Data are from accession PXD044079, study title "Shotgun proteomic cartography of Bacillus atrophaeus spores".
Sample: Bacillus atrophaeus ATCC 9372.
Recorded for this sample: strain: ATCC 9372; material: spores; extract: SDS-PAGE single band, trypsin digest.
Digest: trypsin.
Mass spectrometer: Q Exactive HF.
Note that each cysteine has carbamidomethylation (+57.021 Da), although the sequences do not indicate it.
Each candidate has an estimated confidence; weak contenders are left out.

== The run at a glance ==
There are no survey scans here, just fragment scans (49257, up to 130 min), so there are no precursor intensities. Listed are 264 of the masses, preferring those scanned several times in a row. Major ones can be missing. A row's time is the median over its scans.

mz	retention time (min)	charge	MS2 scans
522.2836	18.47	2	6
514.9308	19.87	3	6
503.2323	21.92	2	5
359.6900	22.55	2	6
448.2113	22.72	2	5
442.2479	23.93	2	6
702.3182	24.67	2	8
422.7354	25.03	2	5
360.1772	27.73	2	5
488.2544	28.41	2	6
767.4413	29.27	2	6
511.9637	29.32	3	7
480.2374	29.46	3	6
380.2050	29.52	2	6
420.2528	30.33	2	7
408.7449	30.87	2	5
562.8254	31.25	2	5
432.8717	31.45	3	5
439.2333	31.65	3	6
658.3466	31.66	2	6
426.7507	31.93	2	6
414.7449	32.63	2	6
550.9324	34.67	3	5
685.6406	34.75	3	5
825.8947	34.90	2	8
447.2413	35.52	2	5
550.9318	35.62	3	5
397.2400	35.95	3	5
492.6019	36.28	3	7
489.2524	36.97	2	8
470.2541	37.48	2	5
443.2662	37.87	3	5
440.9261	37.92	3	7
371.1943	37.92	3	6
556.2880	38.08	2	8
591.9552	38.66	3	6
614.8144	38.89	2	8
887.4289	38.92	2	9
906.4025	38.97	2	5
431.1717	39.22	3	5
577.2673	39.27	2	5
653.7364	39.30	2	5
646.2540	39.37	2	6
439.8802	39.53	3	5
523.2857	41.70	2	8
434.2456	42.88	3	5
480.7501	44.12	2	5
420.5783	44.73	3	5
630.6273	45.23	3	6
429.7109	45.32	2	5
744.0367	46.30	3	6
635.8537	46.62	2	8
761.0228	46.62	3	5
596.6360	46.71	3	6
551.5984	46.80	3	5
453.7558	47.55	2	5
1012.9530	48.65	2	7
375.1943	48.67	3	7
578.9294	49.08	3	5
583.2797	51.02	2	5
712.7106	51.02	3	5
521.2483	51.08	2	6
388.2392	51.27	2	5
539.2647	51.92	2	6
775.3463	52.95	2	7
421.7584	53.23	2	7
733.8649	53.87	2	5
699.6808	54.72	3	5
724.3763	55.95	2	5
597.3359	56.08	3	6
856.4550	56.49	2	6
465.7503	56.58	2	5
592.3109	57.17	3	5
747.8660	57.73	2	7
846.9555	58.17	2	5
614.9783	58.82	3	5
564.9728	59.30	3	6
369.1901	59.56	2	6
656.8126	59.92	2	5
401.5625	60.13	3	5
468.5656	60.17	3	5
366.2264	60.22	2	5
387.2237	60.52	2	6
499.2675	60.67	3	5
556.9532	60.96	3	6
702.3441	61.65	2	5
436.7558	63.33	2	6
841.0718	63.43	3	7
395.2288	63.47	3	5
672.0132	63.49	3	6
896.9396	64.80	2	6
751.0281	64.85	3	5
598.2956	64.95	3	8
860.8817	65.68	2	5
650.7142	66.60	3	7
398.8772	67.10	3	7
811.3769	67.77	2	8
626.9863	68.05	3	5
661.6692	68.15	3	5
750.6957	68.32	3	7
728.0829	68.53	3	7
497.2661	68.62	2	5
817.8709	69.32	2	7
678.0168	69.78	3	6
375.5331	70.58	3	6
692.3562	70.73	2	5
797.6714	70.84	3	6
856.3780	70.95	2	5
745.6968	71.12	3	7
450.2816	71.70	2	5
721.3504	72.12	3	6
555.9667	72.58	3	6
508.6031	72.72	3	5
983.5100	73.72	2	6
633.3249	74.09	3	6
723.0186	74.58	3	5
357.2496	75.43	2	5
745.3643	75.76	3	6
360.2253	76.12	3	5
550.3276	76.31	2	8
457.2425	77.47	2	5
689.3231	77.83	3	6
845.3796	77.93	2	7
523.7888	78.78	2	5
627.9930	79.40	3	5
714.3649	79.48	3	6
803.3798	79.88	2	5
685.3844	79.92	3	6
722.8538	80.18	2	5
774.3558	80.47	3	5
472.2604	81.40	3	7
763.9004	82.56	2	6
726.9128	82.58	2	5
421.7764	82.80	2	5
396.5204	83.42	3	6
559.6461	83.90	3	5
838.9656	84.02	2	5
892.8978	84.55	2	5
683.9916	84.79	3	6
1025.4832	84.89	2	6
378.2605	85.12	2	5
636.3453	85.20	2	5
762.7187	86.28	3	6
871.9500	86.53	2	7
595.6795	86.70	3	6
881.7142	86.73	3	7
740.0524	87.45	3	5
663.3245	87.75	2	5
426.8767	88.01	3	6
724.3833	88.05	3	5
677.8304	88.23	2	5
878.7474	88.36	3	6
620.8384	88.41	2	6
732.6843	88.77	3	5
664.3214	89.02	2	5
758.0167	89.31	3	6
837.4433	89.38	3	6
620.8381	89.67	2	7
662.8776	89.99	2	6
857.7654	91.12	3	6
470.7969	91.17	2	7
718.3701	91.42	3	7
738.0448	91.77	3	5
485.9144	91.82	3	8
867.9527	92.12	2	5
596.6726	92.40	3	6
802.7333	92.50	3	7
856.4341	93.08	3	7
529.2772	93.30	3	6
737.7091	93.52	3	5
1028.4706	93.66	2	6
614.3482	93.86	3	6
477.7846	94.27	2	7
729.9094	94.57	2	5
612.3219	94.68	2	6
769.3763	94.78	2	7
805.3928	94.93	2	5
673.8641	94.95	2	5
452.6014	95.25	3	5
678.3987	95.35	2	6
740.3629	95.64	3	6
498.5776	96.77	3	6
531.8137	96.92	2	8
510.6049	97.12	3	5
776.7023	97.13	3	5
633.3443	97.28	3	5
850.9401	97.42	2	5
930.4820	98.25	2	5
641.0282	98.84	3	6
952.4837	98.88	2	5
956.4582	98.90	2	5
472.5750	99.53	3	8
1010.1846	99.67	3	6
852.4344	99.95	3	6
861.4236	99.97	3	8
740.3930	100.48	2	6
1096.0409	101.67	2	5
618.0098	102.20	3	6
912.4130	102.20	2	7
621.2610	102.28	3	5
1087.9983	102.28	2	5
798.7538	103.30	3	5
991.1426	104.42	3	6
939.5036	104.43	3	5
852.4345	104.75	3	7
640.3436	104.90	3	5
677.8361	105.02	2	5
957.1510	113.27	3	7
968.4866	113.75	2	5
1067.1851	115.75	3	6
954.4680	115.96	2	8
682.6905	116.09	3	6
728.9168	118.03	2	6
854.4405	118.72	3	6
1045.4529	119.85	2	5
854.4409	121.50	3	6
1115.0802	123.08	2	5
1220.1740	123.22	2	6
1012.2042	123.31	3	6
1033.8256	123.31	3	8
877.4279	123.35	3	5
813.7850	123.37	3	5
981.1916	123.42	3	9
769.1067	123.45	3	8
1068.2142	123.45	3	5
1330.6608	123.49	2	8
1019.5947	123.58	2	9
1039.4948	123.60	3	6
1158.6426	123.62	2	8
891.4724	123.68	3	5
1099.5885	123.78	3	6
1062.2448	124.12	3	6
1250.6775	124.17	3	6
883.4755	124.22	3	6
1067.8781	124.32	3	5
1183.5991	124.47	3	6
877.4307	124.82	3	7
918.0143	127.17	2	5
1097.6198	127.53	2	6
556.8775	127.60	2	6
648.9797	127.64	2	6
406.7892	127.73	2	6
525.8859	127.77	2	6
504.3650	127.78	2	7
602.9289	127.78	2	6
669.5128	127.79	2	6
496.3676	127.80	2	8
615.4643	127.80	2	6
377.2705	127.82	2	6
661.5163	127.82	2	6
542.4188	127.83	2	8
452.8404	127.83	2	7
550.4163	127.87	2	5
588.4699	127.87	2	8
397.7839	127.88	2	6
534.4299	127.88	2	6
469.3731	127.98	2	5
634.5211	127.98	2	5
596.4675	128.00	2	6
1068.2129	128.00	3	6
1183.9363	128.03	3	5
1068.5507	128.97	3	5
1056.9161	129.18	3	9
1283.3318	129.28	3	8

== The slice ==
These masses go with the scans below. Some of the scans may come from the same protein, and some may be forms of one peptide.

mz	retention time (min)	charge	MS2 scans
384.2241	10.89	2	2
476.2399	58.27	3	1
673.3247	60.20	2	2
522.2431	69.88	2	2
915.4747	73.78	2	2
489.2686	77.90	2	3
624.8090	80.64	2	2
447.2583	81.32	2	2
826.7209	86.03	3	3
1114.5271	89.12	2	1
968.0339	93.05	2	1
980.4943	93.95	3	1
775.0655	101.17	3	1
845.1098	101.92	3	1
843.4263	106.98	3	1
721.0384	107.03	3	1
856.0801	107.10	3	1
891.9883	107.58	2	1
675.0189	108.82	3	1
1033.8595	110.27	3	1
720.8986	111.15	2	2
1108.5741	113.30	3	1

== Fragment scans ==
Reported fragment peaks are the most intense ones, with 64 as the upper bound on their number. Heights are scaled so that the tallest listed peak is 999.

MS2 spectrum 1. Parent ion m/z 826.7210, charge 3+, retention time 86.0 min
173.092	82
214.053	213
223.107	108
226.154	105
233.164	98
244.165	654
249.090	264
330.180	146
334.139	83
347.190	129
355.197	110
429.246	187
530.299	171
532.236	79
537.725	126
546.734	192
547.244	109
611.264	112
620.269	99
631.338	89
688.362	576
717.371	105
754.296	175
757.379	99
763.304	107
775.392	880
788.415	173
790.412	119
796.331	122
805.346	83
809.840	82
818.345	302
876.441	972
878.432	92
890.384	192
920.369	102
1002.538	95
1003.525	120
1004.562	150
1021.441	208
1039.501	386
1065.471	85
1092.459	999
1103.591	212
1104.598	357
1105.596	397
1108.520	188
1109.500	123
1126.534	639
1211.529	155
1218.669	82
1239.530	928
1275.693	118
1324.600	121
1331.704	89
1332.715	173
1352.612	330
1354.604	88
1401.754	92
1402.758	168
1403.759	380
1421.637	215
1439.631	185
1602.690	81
Fragment annotation:
244.165 y2
429.246 y4
631.338 y6
688.362 y7
775.392 y8
876.441 y9
1039.501 y10
1126.534 y11
173.092 b2
890.384 b8
1092.459 b10
546.734 b10 2+
1239.530 b11
620.269 b11 2+
1352.612 b12
1439.631 b13
226.154 y2-H2O
355.197 y3-NH3
757.379 y8-H2O
1108.520 y11-H2O
1109.500 y11-NH3
537.725 b10-H2O 2+
611.264 b11-H2O 2+
1421.637 b13-H2O
1211.529 a11
Proposed sequence: TADTTREDMAFLSYTSGTTGQPK (confident)
Another precursor seems to contribute: TM[Oxidation]AGGITTIAGEAIAEK (2+, m/z 825.42): b2 249.090, y3 347.190, y7 717.371, y8 788.415, y10 1002.538, y11 1103.591, y15 1401.754

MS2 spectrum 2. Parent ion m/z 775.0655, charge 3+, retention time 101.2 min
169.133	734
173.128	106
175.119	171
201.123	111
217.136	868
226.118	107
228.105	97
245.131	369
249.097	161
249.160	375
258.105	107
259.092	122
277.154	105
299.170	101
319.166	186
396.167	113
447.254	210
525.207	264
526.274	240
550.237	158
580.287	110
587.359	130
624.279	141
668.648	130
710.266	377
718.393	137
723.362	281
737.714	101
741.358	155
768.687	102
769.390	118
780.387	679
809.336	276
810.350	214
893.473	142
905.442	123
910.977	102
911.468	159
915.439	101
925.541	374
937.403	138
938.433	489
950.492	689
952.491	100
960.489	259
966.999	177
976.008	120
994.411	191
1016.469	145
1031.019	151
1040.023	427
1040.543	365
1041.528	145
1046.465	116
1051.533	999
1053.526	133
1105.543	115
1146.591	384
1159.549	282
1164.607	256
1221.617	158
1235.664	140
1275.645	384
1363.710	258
Fragment annotation:
319.166 y3
447.254 y4
723.362 y6
780.387 y7
893.473 y8
950.492 y9
1051.533 y10
526.274 y10 2+
1164.607 y11
1235.664 y12
1363.710 y14
910.977 y18 2+
1040.023 y20 2+
1105.543 y21 2+
245.131 b2
960.489 b8
1159.549 b11
580.287 b11 2+
966.999 y19-NH3 2+
1031.019 y20-H2O 2+
217.136 a2
769.390 parent-NH3 3+
259.092 EE internal
Proposed sequence: LMEETDKIGAALTGLGFEKGDK (confident)

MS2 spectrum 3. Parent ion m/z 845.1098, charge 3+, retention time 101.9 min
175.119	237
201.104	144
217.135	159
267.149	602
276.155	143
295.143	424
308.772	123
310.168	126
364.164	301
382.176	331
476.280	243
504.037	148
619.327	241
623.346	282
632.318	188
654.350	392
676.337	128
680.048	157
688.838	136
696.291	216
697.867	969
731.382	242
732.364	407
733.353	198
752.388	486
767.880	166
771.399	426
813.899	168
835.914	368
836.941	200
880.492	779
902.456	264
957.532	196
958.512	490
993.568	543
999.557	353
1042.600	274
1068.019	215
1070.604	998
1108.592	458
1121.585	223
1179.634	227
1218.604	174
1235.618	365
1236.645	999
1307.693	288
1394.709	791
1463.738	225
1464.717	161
Fragment annotation:
276.155 y2
632.318 y5
731.382 y6
958.512 y8
1121.585 y9
1235.618 y10
1463.738 y12
732.364 y12 2+
767.880 y13 2+
999.557 b8
1070.604 b9
1218.604 y10-NH3
1394.709 b12-H2O
697.867 b12-H2O 2+
217.135 a2
1042.600 a9
Proposed sequence: MLKREDLIAPMNYNLVNEIEK (fairly confident)

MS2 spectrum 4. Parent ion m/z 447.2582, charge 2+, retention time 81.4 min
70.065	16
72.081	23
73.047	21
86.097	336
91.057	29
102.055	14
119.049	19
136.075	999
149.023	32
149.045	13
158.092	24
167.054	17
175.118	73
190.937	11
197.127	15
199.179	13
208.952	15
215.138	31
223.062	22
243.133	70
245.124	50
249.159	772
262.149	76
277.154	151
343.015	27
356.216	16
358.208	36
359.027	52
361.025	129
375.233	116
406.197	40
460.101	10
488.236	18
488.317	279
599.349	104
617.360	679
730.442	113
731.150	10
Fragment annotation:
175.118 y1
262.149 y2
375.233 y3
488.317 y4
617.360 y5
730.442 y6
277.154 b2
406.197 b3
158.092 y1-NH3
245.124 y2-NH3
358.208 y3-NH3
599.349 y5-H2O
249.159 a2
215.138 LE-CO internal
243.133 LE internal
356.216 LEL internal
86.097 L/I immonium
102.055 E immonium
136.075 Y immonium
Proposed sequence: YLELLSR (confident)

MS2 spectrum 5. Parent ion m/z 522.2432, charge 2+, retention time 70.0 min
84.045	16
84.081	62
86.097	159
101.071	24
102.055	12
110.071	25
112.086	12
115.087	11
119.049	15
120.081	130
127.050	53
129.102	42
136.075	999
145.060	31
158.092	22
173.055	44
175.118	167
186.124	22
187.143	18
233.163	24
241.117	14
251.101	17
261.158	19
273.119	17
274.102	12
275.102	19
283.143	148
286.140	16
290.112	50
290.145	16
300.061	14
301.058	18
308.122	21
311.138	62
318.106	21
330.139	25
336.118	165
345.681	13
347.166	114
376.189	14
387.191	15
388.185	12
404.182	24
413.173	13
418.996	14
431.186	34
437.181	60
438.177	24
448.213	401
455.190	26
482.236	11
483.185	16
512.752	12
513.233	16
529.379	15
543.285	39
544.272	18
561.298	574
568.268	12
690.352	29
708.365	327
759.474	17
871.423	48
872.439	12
Fragment annotation:
175.118 y1
290.145 y2
347.166 y3
448.213 y4
561.298 y5
708.365 y6
871.423 y7
173.055 b2
336.118 b3
483.185 b4
158.092 y1-NH3
273.119 y2-NH3
330.139 y3-NH3
431.186 y4-NH3
543.285 y5-H2O
544.272 y5-NH3
690.352 y6-H2O
345.681 y6-H2O 2+
318.106 b3-H2O
145.060 a2
308.122 a3
455.190 a4
513.233 parent-H2O 2+
233.163 FL-CO internal
261.158 FL internal
274.102 TGD internal
283.143 YF-CO internal
311.138 YF internal
86.097 L/I immonium
112.086 R-NH3 immonium
120.081 F immonium
136.075 Y immonium
Proposed sequence: GDYFLTGDR (confident)

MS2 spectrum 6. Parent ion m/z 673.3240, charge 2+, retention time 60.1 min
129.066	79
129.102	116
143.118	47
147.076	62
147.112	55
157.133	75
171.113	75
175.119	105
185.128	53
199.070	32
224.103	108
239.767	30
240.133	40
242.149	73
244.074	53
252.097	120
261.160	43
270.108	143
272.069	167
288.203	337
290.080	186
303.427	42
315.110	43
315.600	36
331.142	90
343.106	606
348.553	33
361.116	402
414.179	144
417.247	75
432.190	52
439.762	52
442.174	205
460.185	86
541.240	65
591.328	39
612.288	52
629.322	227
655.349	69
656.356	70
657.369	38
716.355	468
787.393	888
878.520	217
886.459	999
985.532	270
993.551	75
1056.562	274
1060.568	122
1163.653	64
Fragment annotation:
175.119 y1
288.203 y2
417.247 y3
629.322 y5
716.355 y6
787.393 y7
886.459 y8
985.532 y9
1056.562 y10
290.080 b2
361.116 b3
460.185 b4
272.069 b2-H2O
343.106 b3-H2O
442.174 b4-H2O
541.240 b5-H2O
612.288 b6-H2O
432.190 a4
143.118 AV-CO internal
171.113 AV internal
331.142 CAV internal
Proposed sequence: ECAVVASPDEIR (confident)

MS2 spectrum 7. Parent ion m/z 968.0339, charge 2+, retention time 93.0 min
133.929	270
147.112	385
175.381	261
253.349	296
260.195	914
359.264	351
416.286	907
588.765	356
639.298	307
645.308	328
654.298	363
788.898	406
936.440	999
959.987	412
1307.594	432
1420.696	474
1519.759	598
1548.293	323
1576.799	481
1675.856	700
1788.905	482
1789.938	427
Fragment annotation:
147.112 y1
260.195 y2
359.264 y3
416.286 y4
1420.696 b13
1519.759 b14
1576.799 b15
788.898 b15 2+
1675.856 b16
588.765 b11-H2O 2+
645.308 b12-H2O 2+
Proposed sequence: VRDGYGQTESTLLVGVLK (fairly confident)

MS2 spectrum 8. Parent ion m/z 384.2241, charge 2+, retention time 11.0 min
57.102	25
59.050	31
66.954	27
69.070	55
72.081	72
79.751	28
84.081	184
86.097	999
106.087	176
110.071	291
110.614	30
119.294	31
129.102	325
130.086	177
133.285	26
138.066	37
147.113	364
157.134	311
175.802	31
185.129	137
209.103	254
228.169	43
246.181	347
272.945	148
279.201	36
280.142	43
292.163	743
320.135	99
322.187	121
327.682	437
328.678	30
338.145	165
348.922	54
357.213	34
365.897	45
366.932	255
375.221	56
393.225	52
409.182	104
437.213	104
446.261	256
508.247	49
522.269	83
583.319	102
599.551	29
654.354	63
Fragment annotation:
147.113 y1
246.181 y2
375.221 y3
446.261 y4
583.319 y5
292.163 y5 2+
654.354 y6
327.682 y6 2+
185.129 b2
322.187 b3
393.225 b4
522.269 b5
129.102 y1-H2O
130.086 y1-NH3
228.169 y2-H2O
357.213 y3-H2O
157.134 a2
209.103 AH internal
280.142 AHA internal
320.135 HAE-H2O internal
338.145 HAE internal
409.182 AHAE internal
437.213 HAEV internal
72.081 V immonium
84.081 K-NH3 immonium
86.097 L/I immonium
110.071 H immonium
Proposed sequence: IAHAEVK (confident)

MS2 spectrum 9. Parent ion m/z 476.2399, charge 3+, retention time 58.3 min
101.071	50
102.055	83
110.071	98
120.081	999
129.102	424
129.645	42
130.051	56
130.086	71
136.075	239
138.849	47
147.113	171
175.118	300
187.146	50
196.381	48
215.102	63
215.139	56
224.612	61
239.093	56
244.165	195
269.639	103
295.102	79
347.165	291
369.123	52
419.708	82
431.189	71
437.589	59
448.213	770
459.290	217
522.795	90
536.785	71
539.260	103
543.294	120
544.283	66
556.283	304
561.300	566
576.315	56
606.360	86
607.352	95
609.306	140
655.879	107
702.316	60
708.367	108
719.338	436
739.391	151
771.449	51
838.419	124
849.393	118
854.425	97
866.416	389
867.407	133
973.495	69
Compared with scan 5, the neutral mass is about 383.23 Da heavier. Recurring here: scan 5's y1, y3, y4, y5 and y6. Moved by the same mass: that scan's b2 to 556.283 (b5 here), b3 to 719.338 (b6 here), b4 to 866.416 (b7 here).
Fragment annotation:
175.118 y1
347.165 y3
448.213 y4
224.612 y4 2+
561.300 y5
708.367 y6
556.283 b5
719.338 b6
866.416 b7
431.189 y4-NH3
543.294 y5-H2O
539.260 b5-NH3
269.639 b5-H2O 2+
702.316 b6-NH3
849.393 b7-NH3
101.071 a1
838.419 a7
215.139 LT internal
120.081 F immonium
136.075 Y immonium
Proposed sequence: QVRGDYFLTGDR (confident)

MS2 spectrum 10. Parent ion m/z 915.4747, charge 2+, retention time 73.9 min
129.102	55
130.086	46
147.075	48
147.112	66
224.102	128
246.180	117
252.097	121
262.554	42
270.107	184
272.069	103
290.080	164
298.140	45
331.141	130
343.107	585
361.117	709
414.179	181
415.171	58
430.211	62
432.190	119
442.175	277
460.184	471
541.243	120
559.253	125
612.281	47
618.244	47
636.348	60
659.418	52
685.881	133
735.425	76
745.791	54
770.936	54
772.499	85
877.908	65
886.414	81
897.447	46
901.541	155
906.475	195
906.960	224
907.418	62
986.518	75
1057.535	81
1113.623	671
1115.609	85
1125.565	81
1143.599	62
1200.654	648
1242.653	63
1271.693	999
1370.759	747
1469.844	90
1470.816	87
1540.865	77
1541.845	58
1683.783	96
Against scan 6, this peptide measures about 484.30 Da heavier. Recurring here: that scan's b2, b3 and b4. Shifted by that mass: that scan's y1 to 659.418 (y6 here), y2 to 772.499 (y7 here), y3 to 901.541 (y8 here), y5 to 1113.623 (y10 here), y6 to 1200.654 (y11 here).
Fragment annotation:
147.112 y1
246.180 y2
659.418 y6
772.499 y7
901.541 y8
1113.623 y10
1200.654 y11
1271.693 y12
636.348 y12 2+
1370.759 y13
685.881 y13 2+
735.425 y14 2+
1540.865 y15
770.936 y15 2+
290.080 b2
361.117 b3
460.184 b4
559.253 b5
129.102 y1-H2O
130.086 y1-NH3
272.069 b2-H2O
343.107 b3-H2O
442.175 b4-H2O
541.243 b5-H2O
612.281 b6-H2O
432.190 a4
906.475 parent-H2O 2+
906.960 parent-NH3 2+
331.141 CAV internal
430.211 CAVV internal
Proposed sequence: ECAVVASPDEIRGSIVK (confident)

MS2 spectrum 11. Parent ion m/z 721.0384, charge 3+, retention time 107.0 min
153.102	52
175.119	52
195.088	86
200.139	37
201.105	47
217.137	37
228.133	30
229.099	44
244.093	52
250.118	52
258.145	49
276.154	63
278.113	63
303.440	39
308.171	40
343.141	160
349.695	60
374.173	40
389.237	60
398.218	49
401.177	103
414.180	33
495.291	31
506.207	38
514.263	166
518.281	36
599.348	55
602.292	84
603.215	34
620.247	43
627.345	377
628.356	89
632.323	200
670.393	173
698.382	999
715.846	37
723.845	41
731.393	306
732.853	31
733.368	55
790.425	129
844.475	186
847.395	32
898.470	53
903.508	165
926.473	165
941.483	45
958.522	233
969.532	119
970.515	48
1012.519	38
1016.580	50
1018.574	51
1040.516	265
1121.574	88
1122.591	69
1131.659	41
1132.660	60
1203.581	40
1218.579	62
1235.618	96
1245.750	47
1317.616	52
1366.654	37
Compared with scan 3, this peptide measures about 372.21 Da lighter. Shared peaks include scan 3's y2, y5, y6, y8, y9 and y10. Moved by the same mass: that scan's b8 to 627.345 (b5 here), b9 to 698.382 (b6 here).
Fragment annotation:
276.154 y2
389.237 y3
518.281 y4
632.323 y5
731.393 y6
844.475 y7
958.522 y8
1121.574 y9
1235.618 y10
1366.654 y11
401.177 b3
514.263 b4
627.345 b5
698.382 b6
349.695 b6 2+
398.218 b7 2+
926.473 b8
1040.516 b9
1203.581 b10
602.292 b10 2+
1317.616 b11
715.846 b12 2+
258.145 y2-H2O
941.483 y8-NH3
1218.579 y10-NH3
723.845 y12-NH3 2+
599.348 a5
1012.519 a9
200.139 NL-CO internal
201.105 PM-CO internal
228.133 NL internal
229.099 PM internal
244.093 NE internal
250.118 NY-CO internal
278.113 NY internal
343.141 PMN internal
414.180 APMN internal
506.207 PMNY internal
620.247 PMNYN internal
Proposed sequence: REDLIAPMNYNLVNEIEK (confident)

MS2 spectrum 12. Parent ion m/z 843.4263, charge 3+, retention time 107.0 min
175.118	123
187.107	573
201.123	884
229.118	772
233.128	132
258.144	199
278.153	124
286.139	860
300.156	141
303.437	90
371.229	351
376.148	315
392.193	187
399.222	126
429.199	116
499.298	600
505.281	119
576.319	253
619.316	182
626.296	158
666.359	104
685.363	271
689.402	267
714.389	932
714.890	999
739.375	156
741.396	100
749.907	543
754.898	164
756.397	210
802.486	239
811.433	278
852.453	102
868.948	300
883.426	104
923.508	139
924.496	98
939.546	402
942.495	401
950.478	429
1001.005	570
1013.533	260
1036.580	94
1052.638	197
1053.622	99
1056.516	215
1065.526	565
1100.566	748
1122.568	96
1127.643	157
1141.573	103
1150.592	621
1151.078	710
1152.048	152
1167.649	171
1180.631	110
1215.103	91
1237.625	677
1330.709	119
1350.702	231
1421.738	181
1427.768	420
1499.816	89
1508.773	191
Fragment annotation:
175.118 y1
499.298 y4
685.363 y6
756.397 y7
942.495 y9
1013.533 y10
1100.566 y11
1237.625 y12
619.316 y12 2+
1350.702 y13
1421.738 y14
1508.773 y15
754.898 y15 2+
811.433 y16 2+
868.948 y17 2+
950.478 y18 2+
1001.005 y19 2+
1065.526 y20 2+
1215.103 y23 2+
229.118 b2
286.139 b3
399.222 b4
739.375 y7-NH3
924.496 y9-H2O
1056.516 y20-H2O 2+
1141.573 y22-H2O 2+
201.123 a2
258.144 a3
371.229 a4
187.107 VS internal
300.156 EGL internal
429.199 EGLE internal
Proposed sequence: VEGLETYDLSALHSAVSAGEPLNR (confident)

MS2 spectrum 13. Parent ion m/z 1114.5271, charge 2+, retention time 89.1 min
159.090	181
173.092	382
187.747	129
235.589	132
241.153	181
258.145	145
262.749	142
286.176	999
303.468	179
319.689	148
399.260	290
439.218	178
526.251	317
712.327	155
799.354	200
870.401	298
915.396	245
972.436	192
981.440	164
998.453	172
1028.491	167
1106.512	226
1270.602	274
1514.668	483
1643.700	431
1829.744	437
Fragment annotation:
439.218 y3
526.251 y4
712.327 y5
799.354 y6
870.401 y7
998.453 y8
1270.602 y11
1514.668 y13
1643.700 y14
915.396 y15 2+
1028.491 y17 2+
173.092 b2
286.176 b3
399.260 b4
258.145 y2-H2O
981.440 y8-NH3
159.090 W immonium
Proposed sequence: TALLWEDESGKQASWSYEK (confident)

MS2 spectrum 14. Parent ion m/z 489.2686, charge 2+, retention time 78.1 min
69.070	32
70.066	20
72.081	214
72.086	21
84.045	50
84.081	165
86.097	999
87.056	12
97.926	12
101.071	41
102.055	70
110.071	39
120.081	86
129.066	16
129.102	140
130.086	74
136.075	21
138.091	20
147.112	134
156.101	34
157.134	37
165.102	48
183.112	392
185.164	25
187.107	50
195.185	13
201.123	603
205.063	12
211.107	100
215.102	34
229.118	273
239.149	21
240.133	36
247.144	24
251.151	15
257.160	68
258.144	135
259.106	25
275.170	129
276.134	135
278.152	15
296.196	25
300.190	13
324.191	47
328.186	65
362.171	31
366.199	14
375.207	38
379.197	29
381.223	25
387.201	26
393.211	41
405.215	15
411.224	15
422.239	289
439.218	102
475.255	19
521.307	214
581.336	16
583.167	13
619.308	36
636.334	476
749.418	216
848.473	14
Fragment annotation:
147.112 y1
275.170 y2
422.239 y3
521.307 y4
636.334 y5
749.418 y6
229.118 b2
129.102 y1-H2O
130.086 y1-NH3
257.160 y2-H2O
258.144 y2-NH3
405.215 y3-NH3
619.308 y5-NH3
211.107 b2-H2O
324.191 b3-H2O
439.218 b4-H2O
102.055 a1
201.123 a2
187.107 DV-CO internal
215.102 DV internal
247.144 VF internal
276.134 FQ internal
328.186 VID internal
362.171 DVF internal
475.255 IDVF internal
72.081 V immonium
84.045 E-H2O immonium
84.081 K-NH3 immonium
86.097 L/I immonium
101.071 Q immonium
120.081 F immonium
Proposed sequence: EVIDVFQK (confident)

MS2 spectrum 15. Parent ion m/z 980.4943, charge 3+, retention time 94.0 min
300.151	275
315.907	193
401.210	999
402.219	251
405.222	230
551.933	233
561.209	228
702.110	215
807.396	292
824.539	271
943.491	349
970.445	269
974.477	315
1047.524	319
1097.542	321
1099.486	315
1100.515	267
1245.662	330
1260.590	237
Fragment annotation:
401.210 y3
807.396 y6
970.445 y7
1099.486 y8
1047.524 y17 2+
561.209 b6
1260.590 b23-NH3 2+
300.151 DIA internal
Proposed sequence: TGETGDIAVHLSTPALFKEYYKDPER picked at isotope +2 (tentative)

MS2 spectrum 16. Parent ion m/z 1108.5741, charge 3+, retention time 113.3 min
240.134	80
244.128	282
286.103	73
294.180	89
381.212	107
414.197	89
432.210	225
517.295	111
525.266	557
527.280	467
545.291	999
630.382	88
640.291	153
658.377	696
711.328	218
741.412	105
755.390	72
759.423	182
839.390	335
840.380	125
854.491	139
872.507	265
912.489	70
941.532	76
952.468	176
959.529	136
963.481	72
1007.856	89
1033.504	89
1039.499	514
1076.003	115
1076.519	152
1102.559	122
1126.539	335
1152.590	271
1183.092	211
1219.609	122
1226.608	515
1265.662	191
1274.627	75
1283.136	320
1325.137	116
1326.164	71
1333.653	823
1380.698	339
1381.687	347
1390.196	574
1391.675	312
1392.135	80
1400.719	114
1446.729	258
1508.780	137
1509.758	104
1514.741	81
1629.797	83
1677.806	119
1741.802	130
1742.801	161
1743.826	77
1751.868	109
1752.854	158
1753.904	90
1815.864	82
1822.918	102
Fragment annotation:
294.180 y2
381.212 y3
525.266 y5
640.291 y6
711.328 y7
839.390 y8
952.468 y9
1039.499 y10
1152.590 y11
1265.662 y12
1380.698 y13
1508.780 y14
1751.868 y16
1822.918 y17
1033.504 y19 2+
1126.539 y21 2+
1183.092 y22 2+
1226.608 y23 2+
1283.136 y24 2+
1333.653 y25 2+
1390.196 y26 2+
1446.729 y27 2+
432.210 b4
545.291 b5
658.377 b6
759.423 b7
872.507 b8
959.529 b9
1274.627 y24-NH3 2+
1325.137 y25-NH3 2+
1381.687 y26-NH3 2+
286.103 b3-H2O
414.197 b4-H2O
527.280 b5-H2O
741.412 b7-H2O
854.491 b8-H2O
941.532 b9-H2O
517.295 a5
630.382 a6
1102.559 parent-H2O 3+
244.128 DK internal
Proposed sequence: STDKLITLSIGENEAGWKDLLSIQADGSSFK (confident)

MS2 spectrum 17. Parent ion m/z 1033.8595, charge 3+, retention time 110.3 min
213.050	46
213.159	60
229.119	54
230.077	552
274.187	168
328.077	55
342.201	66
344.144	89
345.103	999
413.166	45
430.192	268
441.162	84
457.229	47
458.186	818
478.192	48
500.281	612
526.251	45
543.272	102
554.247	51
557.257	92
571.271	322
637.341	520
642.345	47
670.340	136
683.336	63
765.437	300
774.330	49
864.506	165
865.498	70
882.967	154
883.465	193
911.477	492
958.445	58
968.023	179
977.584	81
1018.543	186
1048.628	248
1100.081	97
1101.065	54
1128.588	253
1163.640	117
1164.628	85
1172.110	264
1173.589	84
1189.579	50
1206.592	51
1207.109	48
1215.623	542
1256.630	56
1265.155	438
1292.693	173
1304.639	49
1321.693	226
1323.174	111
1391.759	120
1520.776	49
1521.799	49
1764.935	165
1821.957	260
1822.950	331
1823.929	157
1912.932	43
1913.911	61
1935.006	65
Fragment annotation:
274.187 y2
500.281 y4
637.341 y5
765.437 y6
864.506 y7
977.584 y8
1048.628 y9
1163.640 y10
1292.693 y11
1391.759 y12
1764.935 y15
882.967 y15 2+
1821.957 y16
911.477 y16 2+
1935.006 y17
968.023 y17 2+
1018.543 y18 2+
1100.081 y19 2+
1128.588 y20 2+
1172.110 y21 2+
1215.623 y22 2+
1265.155 y23 2+
1321.693 y24 2+
230.077 b2
345.103 b3
458.186 b4
571.271 b5
670.340 b6
1206.592 y22-H2O 2+
1207.109 y22-NH3 2+
1256.630 y23-NH3 2+
213.050 b2-NH3
328.077 b3-NH3
441.162 b4-NH3
554.247 b5-NH3
430.192 a4
642.345 a6
213.159 IV internal
229.119 DI internal
342.201 DII internal
344.144 DDI internal
457.229 DDII internal
883.465 y15 2+ isotope
1822.950 y16 isotope
Proposed sequence: NDDIIVSSGYTIGPFEVEDALVKHPEVR (confident)

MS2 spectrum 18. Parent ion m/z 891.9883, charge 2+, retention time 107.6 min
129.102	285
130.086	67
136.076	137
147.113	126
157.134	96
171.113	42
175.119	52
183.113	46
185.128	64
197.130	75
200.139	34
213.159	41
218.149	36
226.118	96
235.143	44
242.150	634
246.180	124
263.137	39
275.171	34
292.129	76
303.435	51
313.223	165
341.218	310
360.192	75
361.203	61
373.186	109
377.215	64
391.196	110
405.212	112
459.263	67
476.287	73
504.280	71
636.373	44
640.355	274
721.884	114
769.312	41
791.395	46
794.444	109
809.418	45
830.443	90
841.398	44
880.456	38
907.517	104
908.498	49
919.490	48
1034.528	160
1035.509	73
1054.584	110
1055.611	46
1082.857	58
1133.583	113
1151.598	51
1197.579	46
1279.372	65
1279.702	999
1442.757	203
Fragment annotation:
147.113 y1
246.180 y2
361.203 y3
636.373 y5
794.444 y7
907.517 y8
1054.584 y9
1279.702 y11
640.355 y11 2+
1442.757 y12
721.884 y12 2+
242.150 b3
341.218 b4
504.280 b5
129.102 y1-H2O
130.086 y1-NH3
313.223 a4
476.287 a5
157.134 AI-CO internal
185.128 AI internal
213.159 IV internal
226.118 PQ internal
235.143 VY-CO internal
263.137 VY internal
360.192 VYP internal
373.186 PQF internal
391.196 FKD internal
136.076 Y immonium
Proposed sequence: GAIVYPQFISAFKDVK (fairly confident)

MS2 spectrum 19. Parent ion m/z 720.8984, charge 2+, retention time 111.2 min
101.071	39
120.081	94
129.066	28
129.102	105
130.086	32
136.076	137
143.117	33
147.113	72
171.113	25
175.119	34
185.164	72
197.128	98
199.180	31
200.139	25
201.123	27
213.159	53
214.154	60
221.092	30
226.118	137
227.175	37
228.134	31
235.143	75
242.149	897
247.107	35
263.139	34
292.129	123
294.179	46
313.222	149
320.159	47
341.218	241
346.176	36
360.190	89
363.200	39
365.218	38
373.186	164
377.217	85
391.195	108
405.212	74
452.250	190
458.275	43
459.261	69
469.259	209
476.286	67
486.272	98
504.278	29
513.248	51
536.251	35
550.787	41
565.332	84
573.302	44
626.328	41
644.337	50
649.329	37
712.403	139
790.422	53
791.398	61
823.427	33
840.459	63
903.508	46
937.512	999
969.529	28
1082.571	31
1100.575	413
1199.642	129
Compared with scan 18, this peptide measures about 342.18 Da lighter. Recurring here: that scan's b3, b4, b5 and y1. Shifted by that mass, divided by the ion's charge: that scan's y8 to 565.332 (y5 here), y9 to 712.403 (y6 here), y11 to 937.512 (y8 here), y11 2+ to 469.259 (y8 2+ here), y12 to 1100.575 (y9 here).
Fragment annotation:
147.113 y1
294.179 y2
365.218 y3
452.250 y4
565.332 y5
712.403 y6
840.459 y7
937.512 y8
469.259 y8 2+
1100.575 y9
550.787 y9 2+
1199.642 y10
129.066 b2
242.149 b3
341.218 b4
504.278 b5
129.102 y1-H2O
130.086 y1-NH3
823.427 y7-NH3
1082.571 y9-H2O
486.272 b5-H2O
101.071 a2
214.154 a3
313.222 a4
476.286 a5
185.164 IV-CO internal
201.123 IS internal
213.159 IV internal
226.118 PQ internal
235.143 VY-CO internal
263.139 VY internal
360.190 VYP internal
373.186 PQF internal
536.251 YPQF internal
573.302 PQFIS internal
644.337 PQFISA internal
120.081 F immonium
136.076 Y immonium
Proposed sequence: GAIVYPQFISAFK (confident)

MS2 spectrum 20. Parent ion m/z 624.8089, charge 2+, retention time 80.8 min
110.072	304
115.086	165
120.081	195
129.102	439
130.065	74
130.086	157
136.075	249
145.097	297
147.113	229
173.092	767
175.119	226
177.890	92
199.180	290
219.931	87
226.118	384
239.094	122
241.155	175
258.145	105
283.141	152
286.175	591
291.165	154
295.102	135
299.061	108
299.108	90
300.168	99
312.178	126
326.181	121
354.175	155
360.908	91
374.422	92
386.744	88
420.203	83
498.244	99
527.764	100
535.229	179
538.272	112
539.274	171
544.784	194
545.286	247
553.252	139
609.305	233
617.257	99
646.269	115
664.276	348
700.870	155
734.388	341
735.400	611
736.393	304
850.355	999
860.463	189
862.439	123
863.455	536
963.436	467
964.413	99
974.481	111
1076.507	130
Against scan 13, the neutral mass is about 979.44 Da lighter. The peaks in common include that scan's b2 and b3. Moved by the same mass: that scan's y11 to 291.165 (y3 here), y13 to 535.229 (y5 here), y14 to 664.276 (y6 here).
Fragment annotation:
147.113 y1
291.165 y3
420.203 y4
535.229 y5
664.276 y6
850.355 y7
963.436 y8
173.092 b2
286.175 b3
129.102 y1-H2O
130.086 y1-NH3
646.269 y6-H2O
145.097 a2
Proposed sequence: TALLWEDESGK (confident)

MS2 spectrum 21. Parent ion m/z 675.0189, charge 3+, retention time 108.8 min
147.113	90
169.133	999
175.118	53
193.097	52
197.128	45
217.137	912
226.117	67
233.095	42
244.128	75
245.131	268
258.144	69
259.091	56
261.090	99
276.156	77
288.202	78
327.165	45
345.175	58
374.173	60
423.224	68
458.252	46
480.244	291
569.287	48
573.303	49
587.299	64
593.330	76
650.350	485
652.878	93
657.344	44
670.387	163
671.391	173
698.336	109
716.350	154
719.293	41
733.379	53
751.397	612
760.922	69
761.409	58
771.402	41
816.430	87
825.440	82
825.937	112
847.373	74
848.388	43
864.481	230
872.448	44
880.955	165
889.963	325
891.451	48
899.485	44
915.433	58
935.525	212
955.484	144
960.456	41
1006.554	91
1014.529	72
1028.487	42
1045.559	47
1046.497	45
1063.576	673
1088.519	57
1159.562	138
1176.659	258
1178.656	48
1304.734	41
Compared with scan 2, this peptide measures about 300.14 Da lighter. Recurring here: scan 2's b2 and b11. Moved by the same mass: scan 2's y4 to 147.113 (y1 here), y6 to 423.224 (y3 here), y7 to 480.244 (y4 here), y8 to 593.330 (y5 here), y9 to 650.350 (y6 here).
Fragment annotation:
147.113 y1
276.156 y2
423.224 y3
480.244 y4
593.330 y5
650.350 y6
751.397 y7
864.481 y8
935.525 y9
1006.554 y10
1063.576 y11
1176.659 y12
1304.734 y13
652.878 y13 2+
760.922 y15 2+
825.440 y16 2+
889.963 y17 2+
955.484 y18 2+
245.131 b2
374.173 b3
719.293 b6
847.373 b7
960.456 b8
1088.519 b10
1159.562 b11
258.144 y2-H2O
733.379 y7-H2O
1045.559 y11-H2O
816.430 y16-H2O 2+
880.955 y17-H2O 2+
217.137 a2
233.095 ME-CO internal
244.128 DK internal
259.091 EE internal
261.090 ME internal
327.165 TDK-H2O internal
345.175 TDK internal
825.937 y16 2+ isotope
Proposed sequence: LMEETDKIGAALTGLGFEK (confident)

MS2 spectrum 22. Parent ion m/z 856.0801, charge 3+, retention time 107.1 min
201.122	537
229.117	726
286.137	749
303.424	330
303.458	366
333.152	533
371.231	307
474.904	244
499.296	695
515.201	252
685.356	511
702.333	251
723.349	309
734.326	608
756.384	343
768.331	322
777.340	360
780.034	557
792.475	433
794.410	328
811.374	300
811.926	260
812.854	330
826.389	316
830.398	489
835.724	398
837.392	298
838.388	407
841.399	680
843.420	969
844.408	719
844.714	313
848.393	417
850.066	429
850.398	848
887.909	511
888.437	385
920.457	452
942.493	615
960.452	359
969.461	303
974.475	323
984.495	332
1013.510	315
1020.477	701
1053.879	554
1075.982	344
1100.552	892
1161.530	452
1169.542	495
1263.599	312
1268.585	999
Fragment annotation: no ion series assigned
Proposed sequence: unknown

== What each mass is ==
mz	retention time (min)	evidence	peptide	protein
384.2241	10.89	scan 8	IAHAEVK	Acyl-coenzyme A synthetase (A0ABM5LZX6)
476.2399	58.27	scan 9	QVRGDYFLTGDR	Acyl-coenzyme A synthetase (A0ABM5LZX6)
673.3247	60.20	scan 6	ECAVVASPDEIR	Acyl-coenzyme A synthetase (A0ABM5LZX6)
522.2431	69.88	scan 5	GDYFLTGDR	Acyl-coenzyme A synthetase (A0ABM5LZX6)
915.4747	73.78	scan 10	ECAVVASPDEIRGSIVK	Acyl-coenzyme A synthetase (A0ABM5LZX6)
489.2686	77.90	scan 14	EVIDVFQK	Acyl-coenzyme A synthetase (A0ABM5LZX6)
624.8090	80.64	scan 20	TALLWEDESGK	Acyl-coenzyme A synthetase (A0ABM5LZX6)
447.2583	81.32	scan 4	YLELLSR	Acyl-coenzyme A synthetase (A0ABM5LZX6)
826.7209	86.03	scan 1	TADTTREDMAFLSYTSGTTGQPK	Acyl-coenzyme A synthetase (A0ABM5LZX6)
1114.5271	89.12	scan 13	TALLWEDESGKQASWSYEK	Acyl-coenzyme A synthetase (A0ABM5LZX6)
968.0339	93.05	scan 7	VRDGYGQTESTLLVGVLK	Acyl-coenzyme A synthetase (A0ABM5LZX6)
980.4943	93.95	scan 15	TGETGDIAVHLSTPALFKEYYKDPER picked at isotope +2 (uncertain)	Acyl-coenzyme A synthetase (A0ABM5LZX6), if the peptide is right
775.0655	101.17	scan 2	LMEETDKIGAALTGLGFEKGDK	Acyl-coenzyme A synthetase (A0ABM5LZX6)
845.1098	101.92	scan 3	MLKREDLIAPMNYNLVNEIEK	Acyl-coenzyme A synthetase (A0ABM5LZX6)
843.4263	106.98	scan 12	VEGLETYDLSALHSAVSAGEPLNR	Acyl-coenzyme A synthetase (A0ABM5LZX6)
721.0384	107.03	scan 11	REDLIAPMNYNLVNEIEK	Acyl-coenzyme A synthetase (A0ABM5LZX6)
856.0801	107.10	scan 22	unlabelled	-
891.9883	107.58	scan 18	GAIVYPQFISAFKDVK	Acyl-coenzyme A synthetase (A0ABM5LZX6)
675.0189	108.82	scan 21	LMEETDKIGAALTGLGFEK	Acyl-coenzyme A synthetase (A0ABM5LZX6)
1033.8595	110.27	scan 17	NDDIIVSSGYTIGPFEVEDALVKHPEVR	Acyl-coenzyme A synthetase (A0ABM5LZX6)
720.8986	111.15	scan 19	GAIVYPQFISAFK	Acyl-coenzyme A synthetase (A0ABM5LZX6)
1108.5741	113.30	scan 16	STDKLITLSIGENEAGWKDLLSIQADGSSFK	Acyl-coenzyme A synthetase (A0ABM5LZX6)

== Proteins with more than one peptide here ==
- Scans 1, 2, 3, 4, 5, 6, 7, 8, 9, 10, 11, 12, 13, 14, 16, 17, 18, 19, 20 and 21: 20 peptides of Acyl-coenzyme A synthetase (BATR1942_12515, A0ABM5LZX6). These scans cover residues 1-21, 29-69, 110-186, 253-259, 278-309, 315-332, 391-402 and 417-461 of its 531 residues. Scan 15 may belong here too.